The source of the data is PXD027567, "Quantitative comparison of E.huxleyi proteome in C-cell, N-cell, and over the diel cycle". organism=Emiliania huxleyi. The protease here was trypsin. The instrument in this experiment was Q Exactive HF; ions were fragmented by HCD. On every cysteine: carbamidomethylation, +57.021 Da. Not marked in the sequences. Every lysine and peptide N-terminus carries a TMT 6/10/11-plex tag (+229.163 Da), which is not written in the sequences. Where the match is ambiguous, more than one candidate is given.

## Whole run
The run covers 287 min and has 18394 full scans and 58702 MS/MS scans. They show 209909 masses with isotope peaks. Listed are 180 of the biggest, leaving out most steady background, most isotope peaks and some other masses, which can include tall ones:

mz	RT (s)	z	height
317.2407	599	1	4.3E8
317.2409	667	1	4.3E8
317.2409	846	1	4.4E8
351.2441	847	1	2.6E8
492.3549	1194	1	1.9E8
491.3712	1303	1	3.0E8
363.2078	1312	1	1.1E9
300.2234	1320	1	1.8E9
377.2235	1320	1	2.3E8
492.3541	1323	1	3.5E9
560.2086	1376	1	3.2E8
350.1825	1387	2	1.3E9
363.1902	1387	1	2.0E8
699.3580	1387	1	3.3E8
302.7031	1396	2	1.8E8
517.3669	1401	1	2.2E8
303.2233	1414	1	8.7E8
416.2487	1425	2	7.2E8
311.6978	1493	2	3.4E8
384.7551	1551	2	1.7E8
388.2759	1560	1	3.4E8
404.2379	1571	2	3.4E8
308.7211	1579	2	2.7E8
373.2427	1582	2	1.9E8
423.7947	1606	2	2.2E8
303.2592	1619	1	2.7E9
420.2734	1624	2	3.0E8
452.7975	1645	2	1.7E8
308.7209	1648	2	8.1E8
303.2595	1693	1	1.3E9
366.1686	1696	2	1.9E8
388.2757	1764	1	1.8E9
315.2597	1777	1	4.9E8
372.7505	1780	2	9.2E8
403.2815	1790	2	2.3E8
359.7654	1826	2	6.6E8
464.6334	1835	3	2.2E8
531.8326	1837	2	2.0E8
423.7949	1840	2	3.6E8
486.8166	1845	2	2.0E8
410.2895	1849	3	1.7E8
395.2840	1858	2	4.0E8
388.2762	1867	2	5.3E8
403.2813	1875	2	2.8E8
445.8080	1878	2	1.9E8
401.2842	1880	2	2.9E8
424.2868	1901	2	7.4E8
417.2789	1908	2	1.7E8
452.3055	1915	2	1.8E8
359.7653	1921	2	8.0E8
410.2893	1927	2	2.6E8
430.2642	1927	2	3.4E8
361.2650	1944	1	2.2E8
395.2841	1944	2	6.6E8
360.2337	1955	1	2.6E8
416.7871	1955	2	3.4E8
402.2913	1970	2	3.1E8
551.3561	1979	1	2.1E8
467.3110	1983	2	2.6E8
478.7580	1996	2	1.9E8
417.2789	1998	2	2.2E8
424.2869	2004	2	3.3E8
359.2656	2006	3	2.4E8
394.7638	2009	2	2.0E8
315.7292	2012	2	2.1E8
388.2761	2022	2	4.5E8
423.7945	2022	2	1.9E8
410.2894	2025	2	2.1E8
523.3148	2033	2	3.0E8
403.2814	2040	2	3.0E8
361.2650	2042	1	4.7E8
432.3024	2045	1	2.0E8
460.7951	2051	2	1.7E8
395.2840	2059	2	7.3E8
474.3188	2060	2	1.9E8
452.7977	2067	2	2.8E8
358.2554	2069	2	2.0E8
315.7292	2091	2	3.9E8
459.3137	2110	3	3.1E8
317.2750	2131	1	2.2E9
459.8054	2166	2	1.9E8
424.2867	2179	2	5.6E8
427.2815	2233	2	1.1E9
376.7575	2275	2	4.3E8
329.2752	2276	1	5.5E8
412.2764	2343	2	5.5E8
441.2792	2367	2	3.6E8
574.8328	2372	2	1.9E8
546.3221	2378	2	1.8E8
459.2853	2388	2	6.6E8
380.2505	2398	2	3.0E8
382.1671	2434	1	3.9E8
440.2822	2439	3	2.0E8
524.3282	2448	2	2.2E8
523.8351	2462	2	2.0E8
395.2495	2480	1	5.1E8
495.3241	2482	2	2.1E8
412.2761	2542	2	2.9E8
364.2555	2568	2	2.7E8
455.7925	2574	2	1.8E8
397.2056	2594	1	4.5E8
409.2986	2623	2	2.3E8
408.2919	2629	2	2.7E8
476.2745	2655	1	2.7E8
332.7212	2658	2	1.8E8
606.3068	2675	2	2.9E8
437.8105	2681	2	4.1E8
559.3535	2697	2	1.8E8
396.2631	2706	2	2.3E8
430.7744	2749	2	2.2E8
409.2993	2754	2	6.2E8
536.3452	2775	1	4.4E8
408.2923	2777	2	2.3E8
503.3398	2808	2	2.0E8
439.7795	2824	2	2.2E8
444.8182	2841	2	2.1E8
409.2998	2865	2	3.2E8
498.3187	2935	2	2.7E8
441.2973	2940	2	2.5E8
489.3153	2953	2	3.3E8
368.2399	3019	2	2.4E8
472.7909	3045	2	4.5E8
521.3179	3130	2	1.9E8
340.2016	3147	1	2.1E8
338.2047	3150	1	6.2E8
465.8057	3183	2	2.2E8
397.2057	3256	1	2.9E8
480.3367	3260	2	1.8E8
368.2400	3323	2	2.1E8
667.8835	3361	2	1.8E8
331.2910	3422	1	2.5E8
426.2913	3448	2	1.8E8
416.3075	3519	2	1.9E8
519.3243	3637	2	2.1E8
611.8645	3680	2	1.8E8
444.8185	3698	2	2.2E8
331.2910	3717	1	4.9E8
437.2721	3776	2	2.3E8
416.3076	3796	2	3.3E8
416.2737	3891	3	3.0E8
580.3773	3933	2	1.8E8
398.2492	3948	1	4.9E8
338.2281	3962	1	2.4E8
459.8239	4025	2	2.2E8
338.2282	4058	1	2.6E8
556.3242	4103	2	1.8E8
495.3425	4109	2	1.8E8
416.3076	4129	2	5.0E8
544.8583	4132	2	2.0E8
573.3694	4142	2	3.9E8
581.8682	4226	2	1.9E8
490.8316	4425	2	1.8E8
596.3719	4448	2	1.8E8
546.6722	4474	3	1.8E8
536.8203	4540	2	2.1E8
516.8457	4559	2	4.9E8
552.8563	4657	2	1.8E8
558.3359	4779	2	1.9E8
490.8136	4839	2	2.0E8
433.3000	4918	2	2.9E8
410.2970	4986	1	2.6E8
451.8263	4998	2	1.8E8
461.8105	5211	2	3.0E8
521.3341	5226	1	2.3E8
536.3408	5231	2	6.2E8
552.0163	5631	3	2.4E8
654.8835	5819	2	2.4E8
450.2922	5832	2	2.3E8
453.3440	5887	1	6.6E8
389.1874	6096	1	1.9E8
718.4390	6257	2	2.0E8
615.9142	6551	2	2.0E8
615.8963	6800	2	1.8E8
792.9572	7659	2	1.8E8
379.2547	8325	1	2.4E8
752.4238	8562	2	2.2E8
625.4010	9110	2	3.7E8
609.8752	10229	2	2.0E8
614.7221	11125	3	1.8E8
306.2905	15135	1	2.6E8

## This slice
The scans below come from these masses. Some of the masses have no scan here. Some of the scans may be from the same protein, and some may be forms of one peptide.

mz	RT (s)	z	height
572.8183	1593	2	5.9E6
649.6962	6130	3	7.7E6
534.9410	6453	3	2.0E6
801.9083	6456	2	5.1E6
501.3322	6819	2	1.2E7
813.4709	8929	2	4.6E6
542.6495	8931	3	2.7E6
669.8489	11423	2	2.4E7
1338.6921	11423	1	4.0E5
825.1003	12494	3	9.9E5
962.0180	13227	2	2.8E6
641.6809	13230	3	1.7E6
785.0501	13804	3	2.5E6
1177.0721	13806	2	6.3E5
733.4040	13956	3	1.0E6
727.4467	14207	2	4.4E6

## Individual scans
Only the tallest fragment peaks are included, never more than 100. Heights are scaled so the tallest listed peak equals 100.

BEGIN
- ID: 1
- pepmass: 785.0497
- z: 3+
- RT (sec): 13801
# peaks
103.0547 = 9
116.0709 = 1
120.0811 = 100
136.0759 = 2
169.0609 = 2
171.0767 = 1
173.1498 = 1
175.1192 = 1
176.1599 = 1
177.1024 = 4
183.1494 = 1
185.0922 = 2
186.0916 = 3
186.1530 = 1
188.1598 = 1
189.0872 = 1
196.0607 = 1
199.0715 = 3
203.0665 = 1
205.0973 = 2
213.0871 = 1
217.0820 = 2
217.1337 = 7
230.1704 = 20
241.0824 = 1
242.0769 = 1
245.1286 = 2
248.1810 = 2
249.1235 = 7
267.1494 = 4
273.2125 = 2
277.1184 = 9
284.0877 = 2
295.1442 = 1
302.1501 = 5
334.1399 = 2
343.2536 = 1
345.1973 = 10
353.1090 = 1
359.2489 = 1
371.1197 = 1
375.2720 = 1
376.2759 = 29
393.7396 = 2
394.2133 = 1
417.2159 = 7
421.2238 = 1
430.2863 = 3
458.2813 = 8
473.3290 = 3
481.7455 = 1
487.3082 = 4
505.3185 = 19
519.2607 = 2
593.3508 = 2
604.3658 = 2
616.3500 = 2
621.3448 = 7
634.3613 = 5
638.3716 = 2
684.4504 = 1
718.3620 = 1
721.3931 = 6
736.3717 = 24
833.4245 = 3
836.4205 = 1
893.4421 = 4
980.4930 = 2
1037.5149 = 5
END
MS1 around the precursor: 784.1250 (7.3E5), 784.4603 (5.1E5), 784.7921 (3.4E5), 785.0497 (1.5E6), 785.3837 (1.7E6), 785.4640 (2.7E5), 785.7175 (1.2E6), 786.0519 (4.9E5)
Interpretation: DLYDPFGFFEGDSEEK
Probability: 0.99
Source protein: Light harvesting protein (Lhcf20_2, R1DKB4)
Interpreted peaks: y1 (376.2759) | y2 (505.3185) | y3 (634.3613) | y4 (721.3931) | y5 (836.4205) | y6 (893.4421) | b1 (345.1973) | b2 (458.2813) | b3 (621.3448) | b4 (736.3717) | b5 (833.4245) | b6 (980.4930) | b7 (1037.5149) | y1-17 (359.2489) | y2-18 (487.3082) | y3-18 (616.3500) | b4-18 (718.3620) | a2 (430.2863) | a3 (593.3508) | FG-28 internal (177.1024) | DP-28 internal (185.0922) | SE-28 internal (189.0872) | SE-18 internal (199.0715) | DS internal (203.0665) | FG internal (205.0973) | DP internal (213.0871) | SE internal (217.0820) | PF-28 internal (217.1337) | PF internal (245.1286) | FE-28 internal (249.1235) | FF-28 internal (267.1494) | FE internal (277.1184) | FF internal (295.1442) | PFG internal (302.1501) | FEG internal (334.1399) | immonium F (120.0811) | immonium Y (136.0759) | whole tag (230.1704)

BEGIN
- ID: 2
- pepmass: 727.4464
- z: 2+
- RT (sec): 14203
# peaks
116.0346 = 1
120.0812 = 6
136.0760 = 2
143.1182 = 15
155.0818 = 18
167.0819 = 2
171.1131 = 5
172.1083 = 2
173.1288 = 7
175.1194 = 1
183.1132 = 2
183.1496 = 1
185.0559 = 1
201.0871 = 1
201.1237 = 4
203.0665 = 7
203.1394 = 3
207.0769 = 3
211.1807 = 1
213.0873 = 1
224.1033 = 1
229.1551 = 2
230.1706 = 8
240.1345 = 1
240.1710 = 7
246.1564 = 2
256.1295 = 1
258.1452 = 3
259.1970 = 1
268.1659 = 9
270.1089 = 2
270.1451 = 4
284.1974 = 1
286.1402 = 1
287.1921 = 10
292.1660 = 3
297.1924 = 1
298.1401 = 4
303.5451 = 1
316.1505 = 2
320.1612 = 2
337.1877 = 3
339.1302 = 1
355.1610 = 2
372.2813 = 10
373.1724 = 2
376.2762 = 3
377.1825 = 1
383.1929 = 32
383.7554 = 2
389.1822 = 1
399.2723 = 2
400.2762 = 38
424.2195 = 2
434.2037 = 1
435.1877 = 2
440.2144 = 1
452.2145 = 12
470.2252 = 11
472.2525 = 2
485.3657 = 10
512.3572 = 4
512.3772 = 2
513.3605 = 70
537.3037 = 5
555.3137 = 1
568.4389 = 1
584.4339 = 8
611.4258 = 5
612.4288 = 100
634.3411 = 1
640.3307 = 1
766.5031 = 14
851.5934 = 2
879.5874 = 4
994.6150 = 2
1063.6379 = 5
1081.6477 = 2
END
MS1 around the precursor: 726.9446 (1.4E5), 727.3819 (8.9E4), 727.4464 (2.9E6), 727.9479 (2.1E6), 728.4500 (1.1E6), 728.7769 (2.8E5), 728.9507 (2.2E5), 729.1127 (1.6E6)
Interpretation: GLIVPGLDSLGIA
Probability: 0.90
Next best: GLIVPGLDSLGLA - 0.10
Source protein: Light harvesting protein (Lhcf20_2, R1DKB4)
Interpreted peaks (top candidate): y2 (203.1394) | b1 (287.1921) | b2 (400.2762) | b3 (513.3605) | b4 (612.4288) | b6 (766.5031) | b7 (879.5874) | b8 (994.6150) | b9 (1081.6477) | b9-18 (1063.6379) | a1 (259.1970) | a2 (372.2813) | a3 (485.3657) | a4 (584.4339) | a7 (851.5934) | GL-28 internal (143.1182) | PG internal (155.0818) | GL internal (171.1131) | SL-28 internal (173.1288) | SL-18 internal (183.1132) | DS-18 internal (185.0559) | SL internal (201.1237) | DS internal (203.0665) | SLG-18 internal (240.1345) | SLG internal (258.1452) | PGL internal (268.1659) | LGI internal (284.1974) | GLD internal (286.1402) | LDS-18 internal (298.1401) | LDS internal (316.1505) | GLDS internal (373.1724) | PGLD internal (383.1929) | PGLDS internal (470.2252) | whole tag (230.1706)

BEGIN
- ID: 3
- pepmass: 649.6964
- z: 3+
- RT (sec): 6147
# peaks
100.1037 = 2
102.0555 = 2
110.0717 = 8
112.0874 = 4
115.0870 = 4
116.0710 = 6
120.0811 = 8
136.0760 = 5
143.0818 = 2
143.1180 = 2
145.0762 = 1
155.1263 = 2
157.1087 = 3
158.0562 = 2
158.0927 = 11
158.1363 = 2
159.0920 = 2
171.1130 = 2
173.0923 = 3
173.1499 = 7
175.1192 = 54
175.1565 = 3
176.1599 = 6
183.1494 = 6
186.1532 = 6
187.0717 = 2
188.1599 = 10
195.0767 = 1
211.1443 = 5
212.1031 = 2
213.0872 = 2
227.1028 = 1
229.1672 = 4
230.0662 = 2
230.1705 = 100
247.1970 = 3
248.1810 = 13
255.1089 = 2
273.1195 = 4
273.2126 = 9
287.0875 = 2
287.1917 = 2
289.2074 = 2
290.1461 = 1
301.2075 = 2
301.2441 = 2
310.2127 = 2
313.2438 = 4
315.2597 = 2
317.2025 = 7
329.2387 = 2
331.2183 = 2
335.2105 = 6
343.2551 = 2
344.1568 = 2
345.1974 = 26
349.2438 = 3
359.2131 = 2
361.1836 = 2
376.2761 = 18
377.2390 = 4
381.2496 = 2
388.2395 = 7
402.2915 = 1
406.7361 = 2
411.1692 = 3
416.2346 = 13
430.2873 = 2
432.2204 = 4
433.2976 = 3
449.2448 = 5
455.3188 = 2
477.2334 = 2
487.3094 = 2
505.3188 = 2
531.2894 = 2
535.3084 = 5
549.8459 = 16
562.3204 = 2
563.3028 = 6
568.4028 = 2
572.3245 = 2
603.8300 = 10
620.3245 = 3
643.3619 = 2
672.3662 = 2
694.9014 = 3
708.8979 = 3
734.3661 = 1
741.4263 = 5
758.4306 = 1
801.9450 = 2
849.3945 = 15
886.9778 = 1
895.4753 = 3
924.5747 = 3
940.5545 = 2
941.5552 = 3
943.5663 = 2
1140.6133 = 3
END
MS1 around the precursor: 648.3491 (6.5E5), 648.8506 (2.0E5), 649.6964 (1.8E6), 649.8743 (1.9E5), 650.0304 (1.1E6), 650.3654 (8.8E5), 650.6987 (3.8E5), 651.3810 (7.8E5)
Interpretation: DAFGGGDKPLVAADR
Probability: 0.99
Source protein: PDZ domain-containing protein (EMIHUDRAFT_436948, R1DZE0)
Interpreted peaks: y1 (175.1192) | y2 (290.1461) | y3 (361.1836) | y4 (432.2204) | y5 (531.2894) | y7 (741.4263) | y8^2 (549.8459) | y14^2 (801.9450) | b1 (345.1974) | b2 (416.2346) | b3 (563.3028) | b4 (620.3245) | b6 (734.3661) | b7 (849.3945) | b8^2 (603.8300) | b10^2 (708.8979) | b11^2 (758.4306) | b14^2 (886.9778) | y1-18 (157.1087) | y1-17 (158.0927) | y2-17 (273.1195) | y3-17 (344.1568) | a1 (317.2025) | a2 (388.2395) | a3 (535.3084) | PLV internal (310.2127) | PLVA internal (381.2496) | KPL internal (568.4028) | immonium R-17 (112.0874) | immonium F (120.0811) | whole tag (230.1705)

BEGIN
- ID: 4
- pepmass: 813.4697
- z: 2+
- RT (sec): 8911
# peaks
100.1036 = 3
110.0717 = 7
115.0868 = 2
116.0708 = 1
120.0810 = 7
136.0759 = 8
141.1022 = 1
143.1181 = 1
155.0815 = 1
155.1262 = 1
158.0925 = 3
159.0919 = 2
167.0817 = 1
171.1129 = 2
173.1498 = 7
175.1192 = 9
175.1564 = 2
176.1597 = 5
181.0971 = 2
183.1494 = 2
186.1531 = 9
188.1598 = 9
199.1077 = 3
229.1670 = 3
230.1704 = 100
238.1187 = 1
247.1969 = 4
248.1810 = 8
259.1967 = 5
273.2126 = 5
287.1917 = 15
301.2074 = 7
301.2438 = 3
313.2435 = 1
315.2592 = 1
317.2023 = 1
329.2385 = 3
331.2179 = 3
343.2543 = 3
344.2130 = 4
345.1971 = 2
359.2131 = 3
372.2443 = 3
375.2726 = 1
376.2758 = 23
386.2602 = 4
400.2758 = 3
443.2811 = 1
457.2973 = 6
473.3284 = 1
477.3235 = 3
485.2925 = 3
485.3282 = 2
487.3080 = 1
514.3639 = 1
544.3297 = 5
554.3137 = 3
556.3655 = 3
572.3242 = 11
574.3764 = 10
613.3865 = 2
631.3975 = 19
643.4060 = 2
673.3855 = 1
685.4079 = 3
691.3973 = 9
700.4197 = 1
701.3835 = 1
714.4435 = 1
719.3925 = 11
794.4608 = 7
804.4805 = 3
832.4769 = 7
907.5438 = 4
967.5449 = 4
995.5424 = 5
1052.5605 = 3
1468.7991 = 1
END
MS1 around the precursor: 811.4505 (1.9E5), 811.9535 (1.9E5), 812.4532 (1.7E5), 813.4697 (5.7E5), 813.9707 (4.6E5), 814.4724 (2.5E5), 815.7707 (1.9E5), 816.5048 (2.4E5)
Interpretation: GPTSFLYGPTK
Probability: 0.99
Source protein: PDZ domain-containing protein (EMIHUDRAFT_436948, R1DZE0)
Interpreted peaks: y1 (376.2758) | y2 (477.3235) | y3 (574.3764) | y4 (631.3975) | y5 (794.4608) | y6 (907.5438) | b1 (287.1917) | b3 (485.2925) | b4 (572.3242) | b5 (719.3925) | b6 (832.4769) | b7 (995.5424) | b8 (1052.5605) | y3-18 (556.3655) | y4-18 (613.3865) | b4-18 (554.3137) | b5-18 (701.3835) | a1 (259.1967) | a3 (457.2973) | a4 (544.3297) | a5 (691.3973) | a6 (804.4805) | a7 (967.5449) | immonium F (120.0810) | immonium Y (136.0759) | whole tag (230.1704)

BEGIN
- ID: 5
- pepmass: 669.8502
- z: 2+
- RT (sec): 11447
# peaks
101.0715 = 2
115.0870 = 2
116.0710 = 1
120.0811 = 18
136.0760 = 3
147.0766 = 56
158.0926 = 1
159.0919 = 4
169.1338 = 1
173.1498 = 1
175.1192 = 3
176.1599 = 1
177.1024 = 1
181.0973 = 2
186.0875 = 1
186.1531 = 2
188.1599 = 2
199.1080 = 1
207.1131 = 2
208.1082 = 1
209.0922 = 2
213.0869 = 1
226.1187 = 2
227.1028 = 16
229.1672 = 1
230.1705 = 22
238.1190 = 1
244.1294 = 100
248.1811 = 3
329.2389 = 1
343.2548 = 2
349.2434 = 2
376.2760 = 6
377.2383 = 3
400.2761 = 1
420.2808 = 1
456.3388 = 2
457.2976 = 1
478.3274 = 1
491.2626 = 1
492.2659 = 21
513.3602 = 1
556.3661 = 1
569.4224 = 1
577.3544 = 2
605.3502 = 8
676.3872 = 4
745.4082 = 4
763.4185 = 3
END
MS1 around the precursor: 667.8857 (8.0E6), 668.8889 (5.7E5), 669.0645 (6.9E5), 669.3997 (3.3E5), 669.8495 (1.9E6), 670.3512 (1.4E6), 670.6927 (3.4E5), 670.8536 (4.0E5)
Interpretation: FDIASFGQPQ
Probability: 0.99
Source protein: Light harvesting protein (Lhcf20_2, R1DKB4)
Interpreted peaks: y1 (147.0766) | y2 (244.1294) | b1 (377.2383) | b2 (492.2659) | b3 (605.3502) | b4 (676.3872) | b5 (763.4185) | y2-18 (226.1187) | y2-17 (227.1028) | b5-18 (745.4082) | a1 (349.2434) | a3 (577.3544) | GQ-28 internal (158.0926) | GQ internal (186.0875) | immonium Q (101.0715) | immonium F (120.0811) | whole tag (230.1705)

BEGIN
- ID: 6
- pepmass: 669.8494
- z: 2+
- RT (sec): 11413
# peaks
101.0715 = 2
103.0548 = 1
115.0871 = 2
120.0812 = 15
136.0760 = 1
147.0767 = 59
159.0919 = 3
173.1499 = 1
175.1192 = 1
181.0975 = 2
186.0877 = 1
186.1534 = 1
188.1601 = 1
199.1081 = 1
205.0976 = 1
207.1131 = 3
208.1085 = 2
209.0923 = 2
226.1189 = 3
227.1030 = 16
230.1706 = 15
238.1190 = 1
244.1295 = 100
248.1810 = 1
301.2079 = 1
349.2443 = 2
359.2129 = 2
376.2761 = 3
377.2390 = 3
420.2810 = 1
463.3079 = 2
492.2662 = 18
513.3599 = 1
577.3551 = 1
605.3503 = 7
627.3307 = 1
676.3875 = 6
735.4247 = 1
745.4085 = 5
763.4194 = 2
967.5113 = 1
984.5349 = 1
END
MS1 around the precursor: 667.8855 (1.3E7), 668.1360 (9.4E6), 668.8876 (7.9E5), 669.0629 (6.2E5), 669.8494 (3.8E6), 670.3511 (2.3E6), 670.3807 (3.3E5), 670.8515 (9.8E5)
The same precursor as scan 5. Shared peaks include scan 5's b1, b2, b3, b4, b5, y1 and y2.
Interpretation: FDIASFGQPQ
Probability: 0.99
Source protein: Light harvesting protein (Lhcf20_2, R1DKB4)
Interpreted peaks: y1 (147.0767) | y2 (244.1295) | b1 (377.2390) | b2 (492.2662) | b3 (605.3503) | b4 (676.3875) | b5 (763.4194) | b7 (967.5113) | y2-18 (226.1189) | y2-17 (227.1030) | b5-18 (745.4085) | a1 (349.2443) | a3 (577.3551) | a5 (735.4247) | GQ internal (186.0877) | FG internal (205.0976) | immonium Q (101.0715) | immonium F (120.0812) | whole tag (230.1706)

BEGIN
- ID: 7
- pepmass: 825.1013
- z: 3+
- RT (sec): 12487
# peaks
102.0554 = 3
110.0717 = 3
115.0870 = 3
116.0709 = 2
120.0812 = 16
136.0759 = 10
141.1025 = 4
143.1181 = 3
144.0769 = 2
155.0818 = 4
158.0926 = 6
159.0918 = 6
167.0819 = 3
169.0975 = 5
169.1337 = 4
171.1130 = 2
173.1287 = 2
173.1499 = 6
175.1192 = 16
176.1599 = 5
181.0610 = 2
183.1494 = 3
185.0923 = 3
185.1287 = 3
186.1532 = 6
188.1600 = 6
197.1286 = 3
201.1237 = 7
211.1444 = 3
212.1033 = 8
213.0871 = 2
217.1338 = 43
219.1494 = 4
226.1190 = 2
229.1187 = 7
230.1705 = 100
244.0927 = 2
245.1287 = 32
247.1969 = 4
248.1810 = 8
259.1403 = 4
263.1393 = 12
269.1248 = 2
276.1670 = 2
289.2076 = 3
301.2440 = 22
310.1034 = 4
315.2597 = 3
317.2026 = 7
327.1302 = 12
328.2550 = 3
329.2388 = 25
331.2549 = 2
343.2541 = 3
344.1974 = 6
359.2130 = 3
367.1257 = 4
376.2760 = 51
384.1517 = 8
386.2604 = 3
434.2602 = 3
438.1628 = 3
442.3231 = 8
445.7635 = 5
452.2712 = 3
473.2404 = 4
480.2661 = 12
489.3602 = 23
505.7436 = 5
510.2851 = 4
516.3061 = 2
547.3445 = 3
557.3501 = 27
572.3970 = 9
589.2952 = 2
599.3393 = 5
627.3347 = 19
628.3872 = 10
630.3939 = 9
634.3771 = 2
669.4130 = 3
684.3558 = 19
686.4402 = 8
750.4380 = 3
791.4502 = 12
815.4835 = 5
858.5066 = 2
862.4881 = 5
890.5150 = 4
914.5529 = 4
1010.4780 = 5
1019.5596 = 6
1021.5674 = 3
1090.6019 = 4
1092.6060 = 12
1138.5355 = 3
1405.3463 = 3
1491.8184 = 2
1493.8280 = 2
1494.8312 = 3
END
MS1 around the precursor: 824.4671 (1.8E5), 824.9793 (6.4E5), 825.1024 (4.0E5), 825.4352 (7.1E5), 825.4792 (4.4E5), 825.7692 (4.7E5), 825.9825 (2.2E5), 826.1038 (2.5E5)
Interpretation: SYFGPNDAGLPFVENM[+15.9949]LK
Probability: 0.99
Source protein: Light harvesting protein (Lhcf20_2, R1DKB4)
Interpreted peaks: y1 (376.2760) | y2 (489.3602) | y4 (750.4380) | b1 (317.2026) | b2 (480.2661) | b3 (627.3347) | b4 (684.3558) | b7 (1010.4780) | b9 (1138.5355) | y3-64 (572.3970) | y4-64 (686.4402) | y5-64 (815.4835) | y6-64 (914.5529) | a1 (289.2076) | a2 (452.2712) | a3 (599.3393) | DAG internal (244.0927) | GPN internal (269.1248) | PND internal (327.1302) | PFV internal (344.1974) | GPND internal (384.1517) | PFVE internal (473.2404) | immonium E (102.0554) | immonium F (120.0812) | immonium Y (136.0759) | whole tag (230.1705)

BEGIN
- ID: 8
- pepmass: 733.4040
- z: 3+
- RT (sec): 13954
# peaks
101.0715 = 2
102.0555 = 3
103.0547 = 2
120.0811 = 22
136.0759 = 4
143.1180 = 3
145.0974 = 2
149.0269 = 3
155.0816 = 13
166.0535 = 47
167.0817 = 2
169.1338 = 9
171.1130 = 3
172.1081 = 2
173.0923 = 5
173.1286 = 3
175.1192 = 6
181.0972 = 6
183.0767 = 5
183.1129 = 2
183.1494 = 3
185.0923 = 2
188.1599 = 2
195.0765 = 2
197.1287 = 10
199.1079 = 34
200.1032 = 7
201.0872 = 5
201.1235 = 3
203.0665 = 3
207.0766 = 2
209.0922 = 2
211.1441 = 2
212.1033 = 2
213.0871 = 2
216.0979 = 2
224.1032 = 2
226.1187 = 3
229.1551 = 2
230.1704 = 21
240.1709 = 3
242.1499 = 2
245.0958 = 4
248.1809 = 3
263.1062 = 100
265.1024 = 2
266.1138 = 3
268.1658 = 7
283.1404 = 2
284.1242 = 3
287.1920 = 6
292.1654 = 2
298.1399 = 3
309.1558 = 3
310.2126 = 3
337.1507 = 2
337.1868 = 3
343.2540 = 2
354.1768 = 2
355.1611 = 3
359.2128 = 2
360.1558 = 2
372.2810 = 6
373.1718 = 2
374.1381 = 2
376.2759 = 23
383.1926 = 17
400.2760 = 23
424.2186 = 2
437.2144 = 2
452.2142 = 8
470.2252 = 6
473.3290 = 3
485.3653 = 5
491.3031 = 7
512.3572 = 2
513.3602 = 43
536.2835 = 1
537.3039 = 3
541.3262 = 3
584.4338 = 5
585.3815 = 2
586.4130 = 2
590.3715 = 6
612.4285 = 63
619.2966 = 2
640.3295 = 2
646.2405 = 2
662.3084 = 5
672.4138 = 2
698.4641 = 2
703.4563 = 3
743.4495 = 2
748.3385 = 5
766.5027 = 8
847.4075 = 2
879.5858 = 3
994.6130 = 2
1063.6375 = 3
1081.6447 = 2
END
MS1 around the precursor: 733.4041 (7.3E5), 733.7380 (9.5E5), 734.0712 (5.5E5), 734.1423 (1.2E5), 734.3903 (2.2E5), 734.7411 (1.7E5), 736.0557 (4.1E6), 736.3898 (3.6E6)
Compared with scan 2, the neutral mass is about 744.31 Da heavier. The peaks in common include that scan's b1, b2, b3, b4, b6, b7, b8 and b9.
Interpretation: GLIVPGLDSLGIAQATAEPM[+15.9949]
Probability: 0.98
Source protein: Light harvesting protein (Lhcf20_2, R1DKB4)
Interpreted peaks: y1 (166.0535) | y2 (263.1062) | b1 (287.1920) | b2 (400.2760) | b3 (513.3602) | b4 (612.4285) | b6 (766.5027) | b7 (879.5858) | b8 (994.6130) | b9 (1081.6447) | y2-64 (199.1079) | y2-18 (245.0958) | y3-18 (374.1381) | b9-18 (1063.6375) | a2 (372.2810) | a3 (485.3653) | a4 (584.4338) | GL-28 internal (143.1180) | AT-28 internal (145.0974) | PG internal (155.0816) | VP-28 internal (169.1338) | GL internal (171.1130) | AQ-28 internal (172.1081) | AT internal (173.0923) | SL-28 internal (173.1286) | AE-18 internal (183.0767) | SL-18 internal (183.1129) | VP internal (197.1287) | AQ internal (200.1032) | AE internal (201.0872) | SL internal (201.1235) | DS internal (203.0665) | GIA internal (242.1499) | PGL internal (268.1658) | AEP internal (298.1399) | IVP internal (310.2126) | GLDS internal (373.1718) | PGLD internal (383.1926) | PGLDS internal (470.2252) | immonium Q (101.0715) | immonium E (102.0555) | whole tag (230.1704)

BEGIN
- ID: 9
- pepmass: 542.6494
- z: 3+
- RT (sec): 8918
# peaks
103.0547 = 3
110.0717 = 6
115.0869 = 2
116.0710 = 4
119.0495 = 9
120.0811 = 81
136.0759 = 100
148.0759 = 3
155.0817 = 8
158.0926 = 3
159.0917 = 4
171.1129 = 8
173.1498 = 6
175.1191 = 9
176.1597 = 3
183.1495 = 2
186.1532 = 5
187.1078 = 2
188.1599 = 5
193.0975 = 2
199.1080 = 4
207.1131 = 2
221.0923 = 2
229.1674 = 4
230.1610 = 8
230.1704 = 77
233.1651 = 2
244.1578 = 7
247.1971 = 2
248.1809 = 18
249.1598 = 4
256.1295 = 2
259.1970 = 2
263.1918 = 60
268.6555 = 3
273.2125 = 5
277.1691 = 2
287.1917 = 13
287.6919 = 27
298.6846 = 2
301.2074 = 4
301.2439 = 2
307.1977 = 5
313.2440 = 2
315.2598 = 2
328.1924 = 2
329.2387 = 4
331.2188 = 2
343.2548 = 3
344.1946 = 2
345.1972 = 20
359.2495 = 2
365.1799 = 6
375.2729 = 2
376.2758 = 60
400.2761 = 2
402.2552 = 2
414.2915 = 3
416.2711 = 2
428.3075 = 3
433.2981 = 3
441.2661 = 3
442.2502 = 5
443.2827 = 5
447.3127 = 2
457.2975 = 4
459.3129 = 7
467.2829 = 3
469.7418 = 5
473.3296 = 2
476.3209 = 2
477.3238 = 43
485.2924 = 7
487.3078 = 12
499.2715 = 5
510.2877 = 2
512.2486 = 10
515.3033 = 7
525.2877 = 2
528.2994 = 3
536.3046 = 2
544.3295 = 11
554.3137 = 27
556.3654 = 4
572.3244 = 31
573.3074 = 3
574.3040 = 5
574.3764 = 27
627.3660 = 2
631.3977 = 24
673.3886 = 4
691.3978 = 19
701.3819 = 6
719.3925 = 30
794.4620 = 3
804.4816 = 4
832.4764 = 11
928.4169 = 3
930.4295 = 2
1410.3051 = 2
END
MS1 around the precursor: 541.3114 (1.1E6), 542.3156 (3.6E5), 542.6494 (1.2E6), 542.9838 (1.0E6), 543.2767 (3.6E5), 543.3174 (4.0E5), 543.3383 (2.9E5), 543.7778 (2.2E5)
The same neutral mass as scan 4, in a different charge state and at about the same time. Shared peaks include scan 4's b4, b5, b6, y1, y2, y3, y4 and y5.
Interpretation: GPTSFLYGPTK
Probability: 0.99
Source protein: PDZ domain-containing protein (EMIHUDRAFT_436948, R1DZE0)
Interpreted peaks: y1 (376.2758) | y2 (477.3238) | y3 (574.3764) | y3^2 (287.6919) | y4 (631.3977) | y5 (794.4620) | b1 (287.1917) | b3 (485.2924) | b4 (572.3244) | b5 (719.3925) | b6 (832.4764) | y1-17 (359.2495) | y2-18 (459.3129) | y2-18^2 (230.1610) | y3-18 (556.3654) | y4-18^2 (307.1977) | b3-18 (467.2829) | b4-18 (554.3137) | b5-18 (701.3819) | a1 (259.1970) | a3 (457.2975) | a4 (544.3295) | a5 (691.3978) | a6 (804.4816) | GP internal (155.0817) | PT-28 internal (171.1129) | YG-28 internal (193.0975) | PT internal (199.1080) | YG internal (221.0923) | GPT internal (256.1295) | immonium F (120.0811) | immonium Y (136.0759) | whole tag (230.1704)

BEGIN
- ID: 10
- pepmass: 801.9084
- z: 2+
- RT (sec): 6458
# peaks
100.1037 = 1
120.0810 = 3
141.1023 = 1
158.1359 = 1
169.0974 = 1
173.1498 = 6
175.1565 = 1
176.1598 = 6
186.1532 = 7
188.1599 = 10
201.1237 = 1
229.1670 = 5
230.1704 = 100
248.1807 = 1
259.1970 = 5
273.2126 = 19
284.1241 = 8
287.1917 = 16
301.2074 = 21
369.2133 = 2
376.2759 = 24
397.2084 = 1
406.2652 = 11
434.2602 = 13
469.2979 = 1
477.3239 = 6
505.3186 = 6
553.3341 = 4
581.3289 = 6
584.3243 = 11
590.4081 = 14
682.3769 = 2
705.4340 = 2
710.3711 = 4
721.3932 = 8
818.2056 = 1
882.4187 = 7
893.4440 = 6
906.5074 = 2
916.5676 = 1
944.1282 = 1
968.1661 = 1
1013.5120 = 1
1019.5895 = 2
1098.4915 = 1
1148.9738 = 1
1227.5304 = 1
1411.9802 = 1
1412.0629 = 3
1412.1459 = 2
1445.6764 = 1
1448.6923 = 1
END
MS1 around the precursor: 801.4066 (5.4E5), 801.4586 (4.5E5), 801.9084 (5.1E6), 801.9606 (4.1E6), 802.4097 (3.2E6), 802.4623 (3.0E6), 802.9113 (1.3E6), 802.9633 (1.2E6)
Relative to scan 1, this peptide measures about 750.33 Da lighter. Shared peaks include that scan's y1, y2, y4 and y6. Moved by the same mass: that scan's b7 to 287.1917 (b1 here).
Interpretation: GFFEGDSEEK
Probability: 0.99
Source protein: Light harvesting protein (Lhcf20_2, R1DKB4)
Interpreted peaks: y1 (376.2759) | y2 (505.3186) | y4 (721.3932) | y6 (893.4440) | b1 (287.1917) | b2 (434.2602) | b3 (581.3289) | b4 (710.3711) | b6 (882.4187) | b8 (1098.4915) | b9 (1227.5304) | a1 (259.1970) | a2 (406.2652) | a3 (553.3341) | a4 (682.3769) | immonium F (120.0810) | whole tag (230.1704)

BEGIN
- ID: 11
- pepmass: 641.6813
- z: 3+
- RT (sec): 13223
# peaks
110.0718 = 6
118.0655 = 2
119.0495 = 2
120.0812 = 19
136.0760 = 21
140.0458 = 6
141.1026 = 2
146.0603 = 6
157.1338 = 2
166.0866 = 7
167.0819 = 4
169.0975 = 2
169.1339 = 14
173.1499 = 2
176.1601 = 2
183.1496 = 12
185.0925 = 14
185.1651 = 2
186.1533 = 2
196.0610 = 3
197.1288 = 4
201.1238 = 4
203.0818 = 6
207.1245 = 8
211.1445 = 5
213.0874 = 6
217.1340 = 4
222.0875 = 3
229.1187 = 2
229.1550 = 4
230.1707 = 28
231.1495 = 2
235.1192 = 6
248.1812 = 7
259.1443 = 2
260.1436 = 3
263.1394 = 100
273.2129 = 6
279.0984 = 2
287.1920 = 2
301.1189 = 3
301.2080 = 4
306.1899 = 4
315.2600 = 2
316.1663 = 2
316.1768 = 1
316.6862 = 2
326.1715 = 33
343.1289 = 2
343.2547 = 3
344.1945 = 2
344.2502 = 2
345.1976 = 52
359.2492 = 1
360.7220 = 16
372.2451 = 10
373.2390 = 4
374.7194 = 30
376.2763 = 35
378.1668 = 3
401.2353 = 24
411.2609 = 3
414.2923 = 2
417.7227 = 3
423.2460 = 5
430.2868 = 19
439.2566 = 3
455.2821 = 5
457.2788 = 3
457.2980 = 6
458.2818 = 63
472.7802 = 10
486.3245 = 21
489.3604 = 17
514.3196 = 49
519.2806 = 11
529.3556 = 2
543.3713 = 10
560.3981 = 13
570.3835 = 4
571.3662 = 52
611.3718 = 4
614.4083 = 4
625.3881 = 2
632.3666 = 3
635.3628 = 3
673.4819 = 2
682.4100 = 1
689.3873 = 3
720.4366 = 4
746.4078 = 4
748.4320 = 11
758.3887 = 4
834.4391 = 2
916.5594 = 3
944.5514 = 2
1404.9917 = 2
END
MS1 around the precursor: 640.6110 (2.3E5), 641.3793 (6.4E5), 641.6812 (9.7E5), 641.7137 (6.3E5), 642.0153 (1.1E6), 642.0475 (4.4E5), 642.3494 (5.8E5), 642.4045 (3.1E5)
Interpretation: GNIPHPVPLDLYDPF
Probability: 0.99
Source protein: Light harvesting protein (Lhcf20_2, R1DKB4)
Interpreted peaks: y1 (166.0866) | y2 (263.1394) | y3 (378.1668) | b1 (287.1920) | b2 (401.2353) | b3 (514.3196) | b4 (611.3718) | b5 (748.4320) | b5^2 (374.7194) | b6^2 (423.2460) | b7 (944.5514) | b7^2 (472.7802) | b10^2 (635.3628) | a2 (373.2390) | a3 (486.3245) | a5 (720.4366) | a7 (916.5594) | PLD internal (326.1715) | PLDL internal (439.2566) | immonium H (110.0718) | immonium F (120.0812) | immonium Y (136.0760) | whole tag (230.1707)

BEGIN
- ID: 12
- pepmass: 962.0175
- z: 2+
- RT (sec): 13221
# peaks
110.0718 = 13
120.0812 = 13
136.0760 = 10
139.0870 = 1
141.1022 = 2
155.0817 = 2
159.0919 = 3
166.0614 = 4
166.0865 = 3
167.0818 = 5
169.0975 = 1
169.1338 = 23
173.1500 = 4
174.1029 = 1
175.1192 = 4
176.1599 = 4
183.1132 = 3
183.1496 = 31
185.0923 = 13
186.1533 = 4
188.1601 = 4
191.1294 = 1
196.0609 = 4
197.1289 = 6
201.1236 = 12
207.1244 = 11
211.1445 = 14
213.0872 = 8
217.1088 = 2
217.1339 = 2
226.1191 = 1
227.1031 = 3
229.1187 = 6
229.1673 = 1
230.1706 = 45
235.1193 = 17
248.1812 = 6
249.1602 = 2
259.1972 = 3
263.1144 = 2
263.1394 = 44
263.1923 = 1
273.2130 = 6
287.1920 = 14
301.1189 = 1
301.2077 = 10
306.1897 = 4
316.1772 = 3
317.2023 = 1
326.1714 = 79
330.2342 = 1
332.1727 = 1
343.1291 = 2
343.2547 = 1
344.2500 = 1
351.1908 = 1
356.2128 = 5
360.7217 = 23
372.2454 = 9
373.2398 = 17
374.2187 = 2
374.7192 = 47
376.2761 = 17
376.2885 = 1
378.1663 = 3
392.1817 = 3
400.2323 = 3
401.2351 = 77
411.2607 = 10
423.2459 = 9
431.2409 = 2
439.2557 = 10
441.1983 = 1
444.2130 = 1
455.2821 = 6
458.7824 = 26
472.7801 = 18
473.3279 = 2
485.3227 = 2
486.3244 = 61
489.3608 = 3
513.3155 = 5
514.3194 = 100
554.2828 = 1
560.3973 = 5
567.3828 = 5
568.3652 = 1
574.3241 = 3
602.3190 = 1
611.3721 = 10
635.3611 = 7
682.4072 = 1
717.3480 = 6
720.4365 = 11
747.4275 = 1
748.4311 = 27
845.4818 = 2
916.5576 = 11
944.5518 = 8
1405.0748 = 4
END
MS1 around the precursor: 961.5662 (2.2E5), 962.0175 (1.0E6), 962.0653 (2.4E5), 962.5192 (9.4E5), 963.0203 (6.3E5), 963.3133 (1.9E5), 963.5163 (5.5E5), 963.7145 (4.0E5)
Same neutral mass as scan 11, in a different charge state and at about the same time. The peaks in common include scan 11's b4, b5, b7, b7^2, b10^2, y1, y2 and y3.
Interpretation: GNIPHPVPLDLYDPF
Probability: 0.99
Source protein: Light harvesting protein (Lhcf20_2, R1DKB4)
Interpreted peaks: y1 (166.0865) | y2 (263.1394) | y3 (378.1663) | b1 (287.1920) | b2 (401.2351) | b3 (514.3194) | b4 (611.3721) | b5 (748.4311) | b6 (845.4818) | b7 (944.5518) | b7^2 (472.7801) | b10^2 (635.3611) | a1 (259.1972) | a2 (373.2398) | a3 (486.3244) | a5 (720.4365) | a7 (916.5576) | PV-28 internal (169.1338) | IP-28 internal (183.1496) | DP-28 internal (185.0923) | PV internal (197.1289) | LD-28 internal (201.1236) | PH-28 internal (207.1244) | IP internal (211.1445) | DP internal (213.0872) | LD internal (229.1187) | PH internal (235.1193) | PLD internal (326.1714) | PHP internal (332.1727) | DLY internal (392.1817) | PHPV internal (431.2409) | PLDL internal (439.2557) | PLDLY internal (602.3190) | PLDLYD internal (717.3480) | immonium H (110.0718) | immonium F (120.0812) | immonium Y (136.0760) | whole tag (230.1706)

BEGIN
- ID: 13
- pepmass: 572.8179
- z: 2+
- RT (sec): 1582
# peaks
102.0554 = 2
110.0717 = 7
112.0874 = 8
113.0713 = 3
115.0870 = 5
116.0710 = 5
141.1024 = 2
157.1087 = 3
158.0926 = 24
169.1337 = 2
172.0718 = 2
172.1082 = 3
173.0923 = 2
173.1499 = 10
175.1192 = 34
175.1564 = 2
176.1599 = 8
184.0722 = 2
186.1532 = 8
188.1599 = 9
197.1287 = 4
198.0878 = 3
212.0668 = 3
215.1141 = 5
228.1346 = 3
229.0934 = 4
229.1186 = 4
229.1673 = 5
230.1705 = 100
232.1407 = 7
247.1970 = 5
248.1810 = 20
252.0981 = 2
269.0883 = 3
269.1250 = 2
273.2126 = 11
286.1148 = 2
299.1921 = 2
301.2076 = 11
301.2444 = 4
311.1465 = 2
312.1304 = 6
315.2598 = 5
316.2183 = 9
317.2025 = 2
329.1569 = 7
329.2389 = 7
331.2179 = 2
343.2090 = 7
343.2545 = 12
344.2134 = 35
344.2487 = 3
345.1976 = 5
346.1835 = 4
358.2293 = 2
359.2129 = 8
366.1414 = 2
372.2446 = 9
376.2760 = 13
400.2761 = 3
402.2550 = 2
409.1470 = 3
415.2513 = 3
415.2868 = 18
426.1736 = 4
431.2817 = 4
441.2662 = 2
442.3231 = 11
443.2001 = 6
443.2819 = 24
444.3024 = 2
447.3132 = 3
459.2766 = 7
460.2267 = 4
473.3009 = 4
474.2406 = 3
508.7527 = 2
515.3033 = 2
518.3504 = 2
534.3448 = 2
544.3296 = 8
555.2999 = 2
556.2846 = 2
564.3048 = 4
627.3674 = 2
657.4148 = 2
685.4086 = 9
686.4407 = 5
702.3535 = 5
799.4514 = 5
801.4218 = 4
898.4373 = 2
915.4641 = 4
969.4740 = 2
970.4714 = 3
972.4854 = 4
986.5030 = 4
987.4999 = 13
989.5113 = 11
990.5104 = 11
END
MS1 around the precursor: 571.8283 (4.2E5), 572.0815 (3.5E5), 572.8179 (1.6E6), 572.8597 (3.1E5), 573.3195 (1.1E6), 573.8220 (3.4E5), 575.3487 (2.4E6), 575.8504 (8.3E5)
Interpretation: NVEINNGR
Probability: 0.99
Source protein: Light harvesting protein (Lhcf20_2, R1DKB4)
Interpreted peaks: y1 (175.1192) | y2 (232.1407) | y3 (346.1835) | y4 (460.2267) | y6 (702.3535) | y7 (801.4218) | b1 (344.2134) | b2 (443.2819) | b4 (685.4086) | b5 (799.4514) | y1-18 (157.1087) | y1-17 (158.0926) | y2-17 (215.1141) | y3-17 (329.1569) | y4-17 (443.2001) | y5-17 (556.2846) | b3-17 (555.2999) | a1 (316.2183) | a2 (415.2868) | a3 (544.3296) | a4 (657.4148) | precursor-17^2 (564.3048) | NNG internal (286.1148) | immonium E (102.0554) | immonium R-17 (112.0874) | whole tag (230.1705)

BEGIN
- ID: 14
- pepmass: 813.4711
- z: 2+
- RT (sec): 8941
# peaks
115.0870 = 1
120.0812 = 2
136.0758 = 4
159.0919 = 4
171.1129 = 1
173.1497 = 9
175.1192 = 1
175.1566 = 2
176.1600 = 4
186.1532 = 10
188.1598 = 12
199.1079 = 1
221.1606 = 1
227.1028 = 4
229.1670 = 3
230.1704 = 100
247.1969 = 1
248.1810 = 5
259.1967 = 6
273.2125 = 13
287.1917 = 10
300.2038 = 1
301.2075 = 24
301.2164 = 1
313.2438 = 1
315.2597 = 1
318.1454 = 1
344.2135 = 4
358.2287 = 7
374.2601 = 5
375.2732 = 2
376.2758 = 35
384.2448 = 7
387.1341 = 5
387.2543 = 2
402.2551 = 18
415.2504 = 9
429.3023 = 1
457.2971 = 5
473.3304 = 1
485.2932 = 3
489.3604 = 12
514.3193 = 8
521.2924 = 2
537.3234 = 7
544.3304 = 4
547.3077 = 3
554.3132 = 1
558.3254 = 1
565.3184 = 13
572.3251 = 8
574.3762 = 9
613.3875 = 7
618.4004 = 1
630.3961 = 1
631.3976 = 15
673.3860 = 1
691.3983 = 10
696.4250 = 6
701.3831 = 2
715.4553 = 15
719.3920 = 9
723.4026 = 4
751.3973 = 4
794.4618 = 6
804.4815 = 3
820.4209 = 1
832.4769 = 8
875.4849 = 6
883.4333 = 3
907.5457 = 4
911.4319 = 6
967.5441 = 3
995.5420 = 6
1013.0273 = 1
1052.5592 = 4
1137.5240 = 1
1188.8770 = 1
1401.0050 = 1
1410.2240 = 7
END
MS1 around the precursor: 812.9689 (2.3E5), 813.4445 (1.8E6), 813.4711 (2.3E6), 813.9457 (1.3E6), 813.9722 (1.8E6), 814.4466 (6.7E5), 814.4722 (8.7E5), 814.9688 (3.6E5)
Same neutral mass as scan 9, at another charge and at about the same time. Recurring here: that scan's b3, b4, b5, b6, y1, y3, y4 and y5.
Interpretation: GPTSFLYGPTK
Probability: 0.99
Source protein: PDZ domain-containing protein (EMIHUDRAFT_436948, R1DZE0)
Interpreted peaks: y1 (376.2758) | y3 (574.3762) | y4 (631.3976) | y5 (794.4618) | y6 (907.5457) | b1 (287.1917) | b2 (384.2448) | b3 (485.2932) | b4 (572.3251) | b5 (719.3920) | b6 (832.4769) | b7 (995.5420) | b8 (1052.5592) | y4-18 (613.3875) | b4-18 (554.3132) | b5-18 (701.3831) | a1 (259.1967) | a3 (457.2971) | a4 (544.3304) | a5 (691.3983) | a6 (804.4815) | a7 (967.5441) | YGP internal (318.1454) | immonium F (120.0812) | immonium Y (136.0758) | whole tag (230.1704)
Probably co-isolated: ATYWCPELK [z=2] - b2 (402.2551) | y2 (489.3604) | b3 (565.3184) | y3 (618.4004) | y4 (715.4553) | b4 (751.3973) | y5 (875.4849) | b5 (911.4319) | b7 (1137.5240)

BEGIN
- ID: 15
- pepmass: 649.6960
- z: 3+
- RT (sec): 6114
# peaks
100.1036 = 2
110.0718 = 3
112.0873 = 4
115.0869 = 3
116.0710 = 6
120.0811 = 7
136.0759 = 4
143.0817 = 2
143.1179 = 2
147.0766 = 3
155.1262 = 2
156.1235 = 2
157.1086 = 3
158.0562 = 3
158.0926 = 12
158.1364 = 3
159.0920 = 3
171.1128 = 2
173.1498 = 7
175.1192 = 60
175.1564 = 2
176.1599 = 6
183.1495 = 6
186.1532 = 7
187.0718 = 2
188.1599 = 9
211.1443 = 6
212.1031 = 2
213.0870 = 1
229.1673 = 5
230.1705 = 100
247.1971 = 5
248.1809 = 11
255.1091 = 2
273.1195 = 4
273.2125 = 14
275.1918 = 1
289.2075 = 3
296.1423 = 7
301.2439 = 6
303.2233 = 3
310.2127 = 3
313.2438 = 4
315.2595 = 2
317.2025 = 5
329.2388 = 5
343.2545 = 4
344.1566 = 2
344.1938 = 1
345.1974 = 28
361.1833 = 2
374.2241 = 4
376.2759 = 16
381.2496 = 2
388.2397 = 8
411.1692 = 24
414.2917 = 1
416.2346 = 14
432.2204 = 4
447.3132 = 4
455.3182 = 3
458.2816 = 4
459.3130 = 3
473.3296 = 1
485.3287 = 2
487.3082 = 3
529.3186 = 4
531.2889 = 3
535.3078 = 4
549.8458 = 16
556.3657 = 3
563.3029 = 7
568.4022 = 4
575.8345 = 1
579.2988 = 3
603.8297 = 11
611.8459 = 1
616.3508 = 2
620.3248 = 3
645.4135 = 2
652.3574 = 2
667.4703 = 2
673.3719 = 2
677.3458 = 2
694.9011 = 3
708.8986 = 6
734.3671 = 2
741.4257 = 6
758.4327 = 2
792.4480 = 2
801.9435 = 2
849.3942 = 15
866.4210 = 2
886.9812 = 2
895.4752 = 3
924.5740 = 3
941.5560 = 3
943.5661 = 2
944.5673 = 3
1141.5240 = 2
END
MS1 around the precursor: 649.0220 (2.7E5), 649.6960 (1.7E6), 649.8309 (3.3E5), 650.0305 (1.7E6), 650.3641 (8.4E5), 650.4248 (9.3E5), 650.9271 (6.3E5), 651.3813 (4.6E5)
Same precursor as scan 3. The peaks in common include scan 3's b14^2, y1, y3, y4, y5, y7, y8^2 and y14^2.
Interpretation: DAFGGGDKPLVAADR
Probability: 0.99
Source protein: PDZ domain-containing protein (EMIHUDRAFT_436948, R1DZE0)
Interpreted peaks: y1 (175.1192) | y3 (361.1833) | y4 (432.2204) | y5 (531.2889) | y7 (741.4257) | y8^2 (549.8458) | y14^2 (801.9435) | b1 (345.1974) | b2 (416.2346) | b3 (563.3029) | b4 (620.3248) | b5 (677.3458) | b6 (734.3671) | b7 (849.3942) | b8^2 (603.8297) | b9^2 (652.3574) | b10^2 (708.8986) | b11^2 (758.4327) | b14^2 (886.9812) | y1-18 (157.1086) | y1-17 (158.0926) | y2-17 (273.1195) | y3-17 (344.1566) | a1 (317.2025) | a2 (388.2397) | a3 (535.3078) | PLV internal (310.2127) | PLVA internal (381.2496) | KPL internal (568.4022) | KPLV internal (667.4703) | immonium R-17 (112.0873) | immonium F (120.0811) | whole tag (230.1705)
Probably co-isolated: LAAAVPTAK [z=2] - y1 (376.2759) | b2 (414.2917) | y2 (447.3132) | b3 (485.3287) | b4 (556.3657) | y4 (645.4135) | b8 (924.5740)

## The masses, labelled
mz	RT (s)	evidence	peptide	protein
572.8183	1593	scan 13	NVEINNGR	Light harvesting protein (R1DKB4)
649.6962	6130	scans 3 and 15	DAFGGGDKPLVAADR	PDZ domain-containing protein (R1DZE0)
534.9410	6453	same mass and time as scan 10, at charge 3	GFFEGDSEEK	Light harvesting protein (R1DKB4)
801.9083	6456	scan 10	GFFEGDSEEK	Light harvesting protein (R1DKB4)
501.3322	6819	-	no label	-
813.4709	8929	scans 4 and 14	GPTSFLYGPTK	PDZ domain-containing protein (R1DZE0)
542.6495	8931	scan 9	GPTSFLYGPTK	PDZ domain-containing protein (R1DZE0)
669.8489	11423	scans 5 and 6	FDIASFGQPQ	Light harvesting protein (R1DKB4)
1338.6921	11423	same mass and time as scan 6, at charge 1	FDIASFGQPQ	Light harvesting protein (R1DKB4)
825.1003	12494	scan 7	SYFGPNDAGLPFVENM[+15.9949]LK	Light harvesting protein (R1DKB4)
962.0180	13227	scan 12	GNIPHPVPLDLYDPF	Light harvesting protein (R1DKB4)
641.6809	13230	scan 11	GNIPHPVPLDLYDPF	Light harvesting protein (R1DKB4)
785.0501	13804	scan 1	DLYDPFGFFEGDSEEK	Light harvesting protein (R1DKB4)
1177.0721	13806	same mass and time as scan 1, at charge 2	DLYDPFGFFEGDSEEK	Light harvesting protein (R1DKB4)
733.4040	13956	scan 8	GLIVPGLDSLGIAQATAEPM[+15.9949]	Light harvesting protein (R1DKB4)
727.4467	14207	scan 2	GLIVPGLDSLGIA	Light harvesting protein (R1DKB4)

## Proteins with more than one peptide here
- Scans 1, 2, 5, 6, 7, 8, 10, 11, 12 and 13: 8 peptides of Light harvesting protein (Lhcf20_2, R1DKB4). These scans cover residues 182-206, 212-219 and 234-281 of its 281 residues.
- Scans 3, 4, 9, 14 and 15: 2 peptides of PDZ domain-containing protein (EMIHUDRAFT_436948, R1DZE0). These scans cover residues 40-54 and 173-183 of its 194 residues.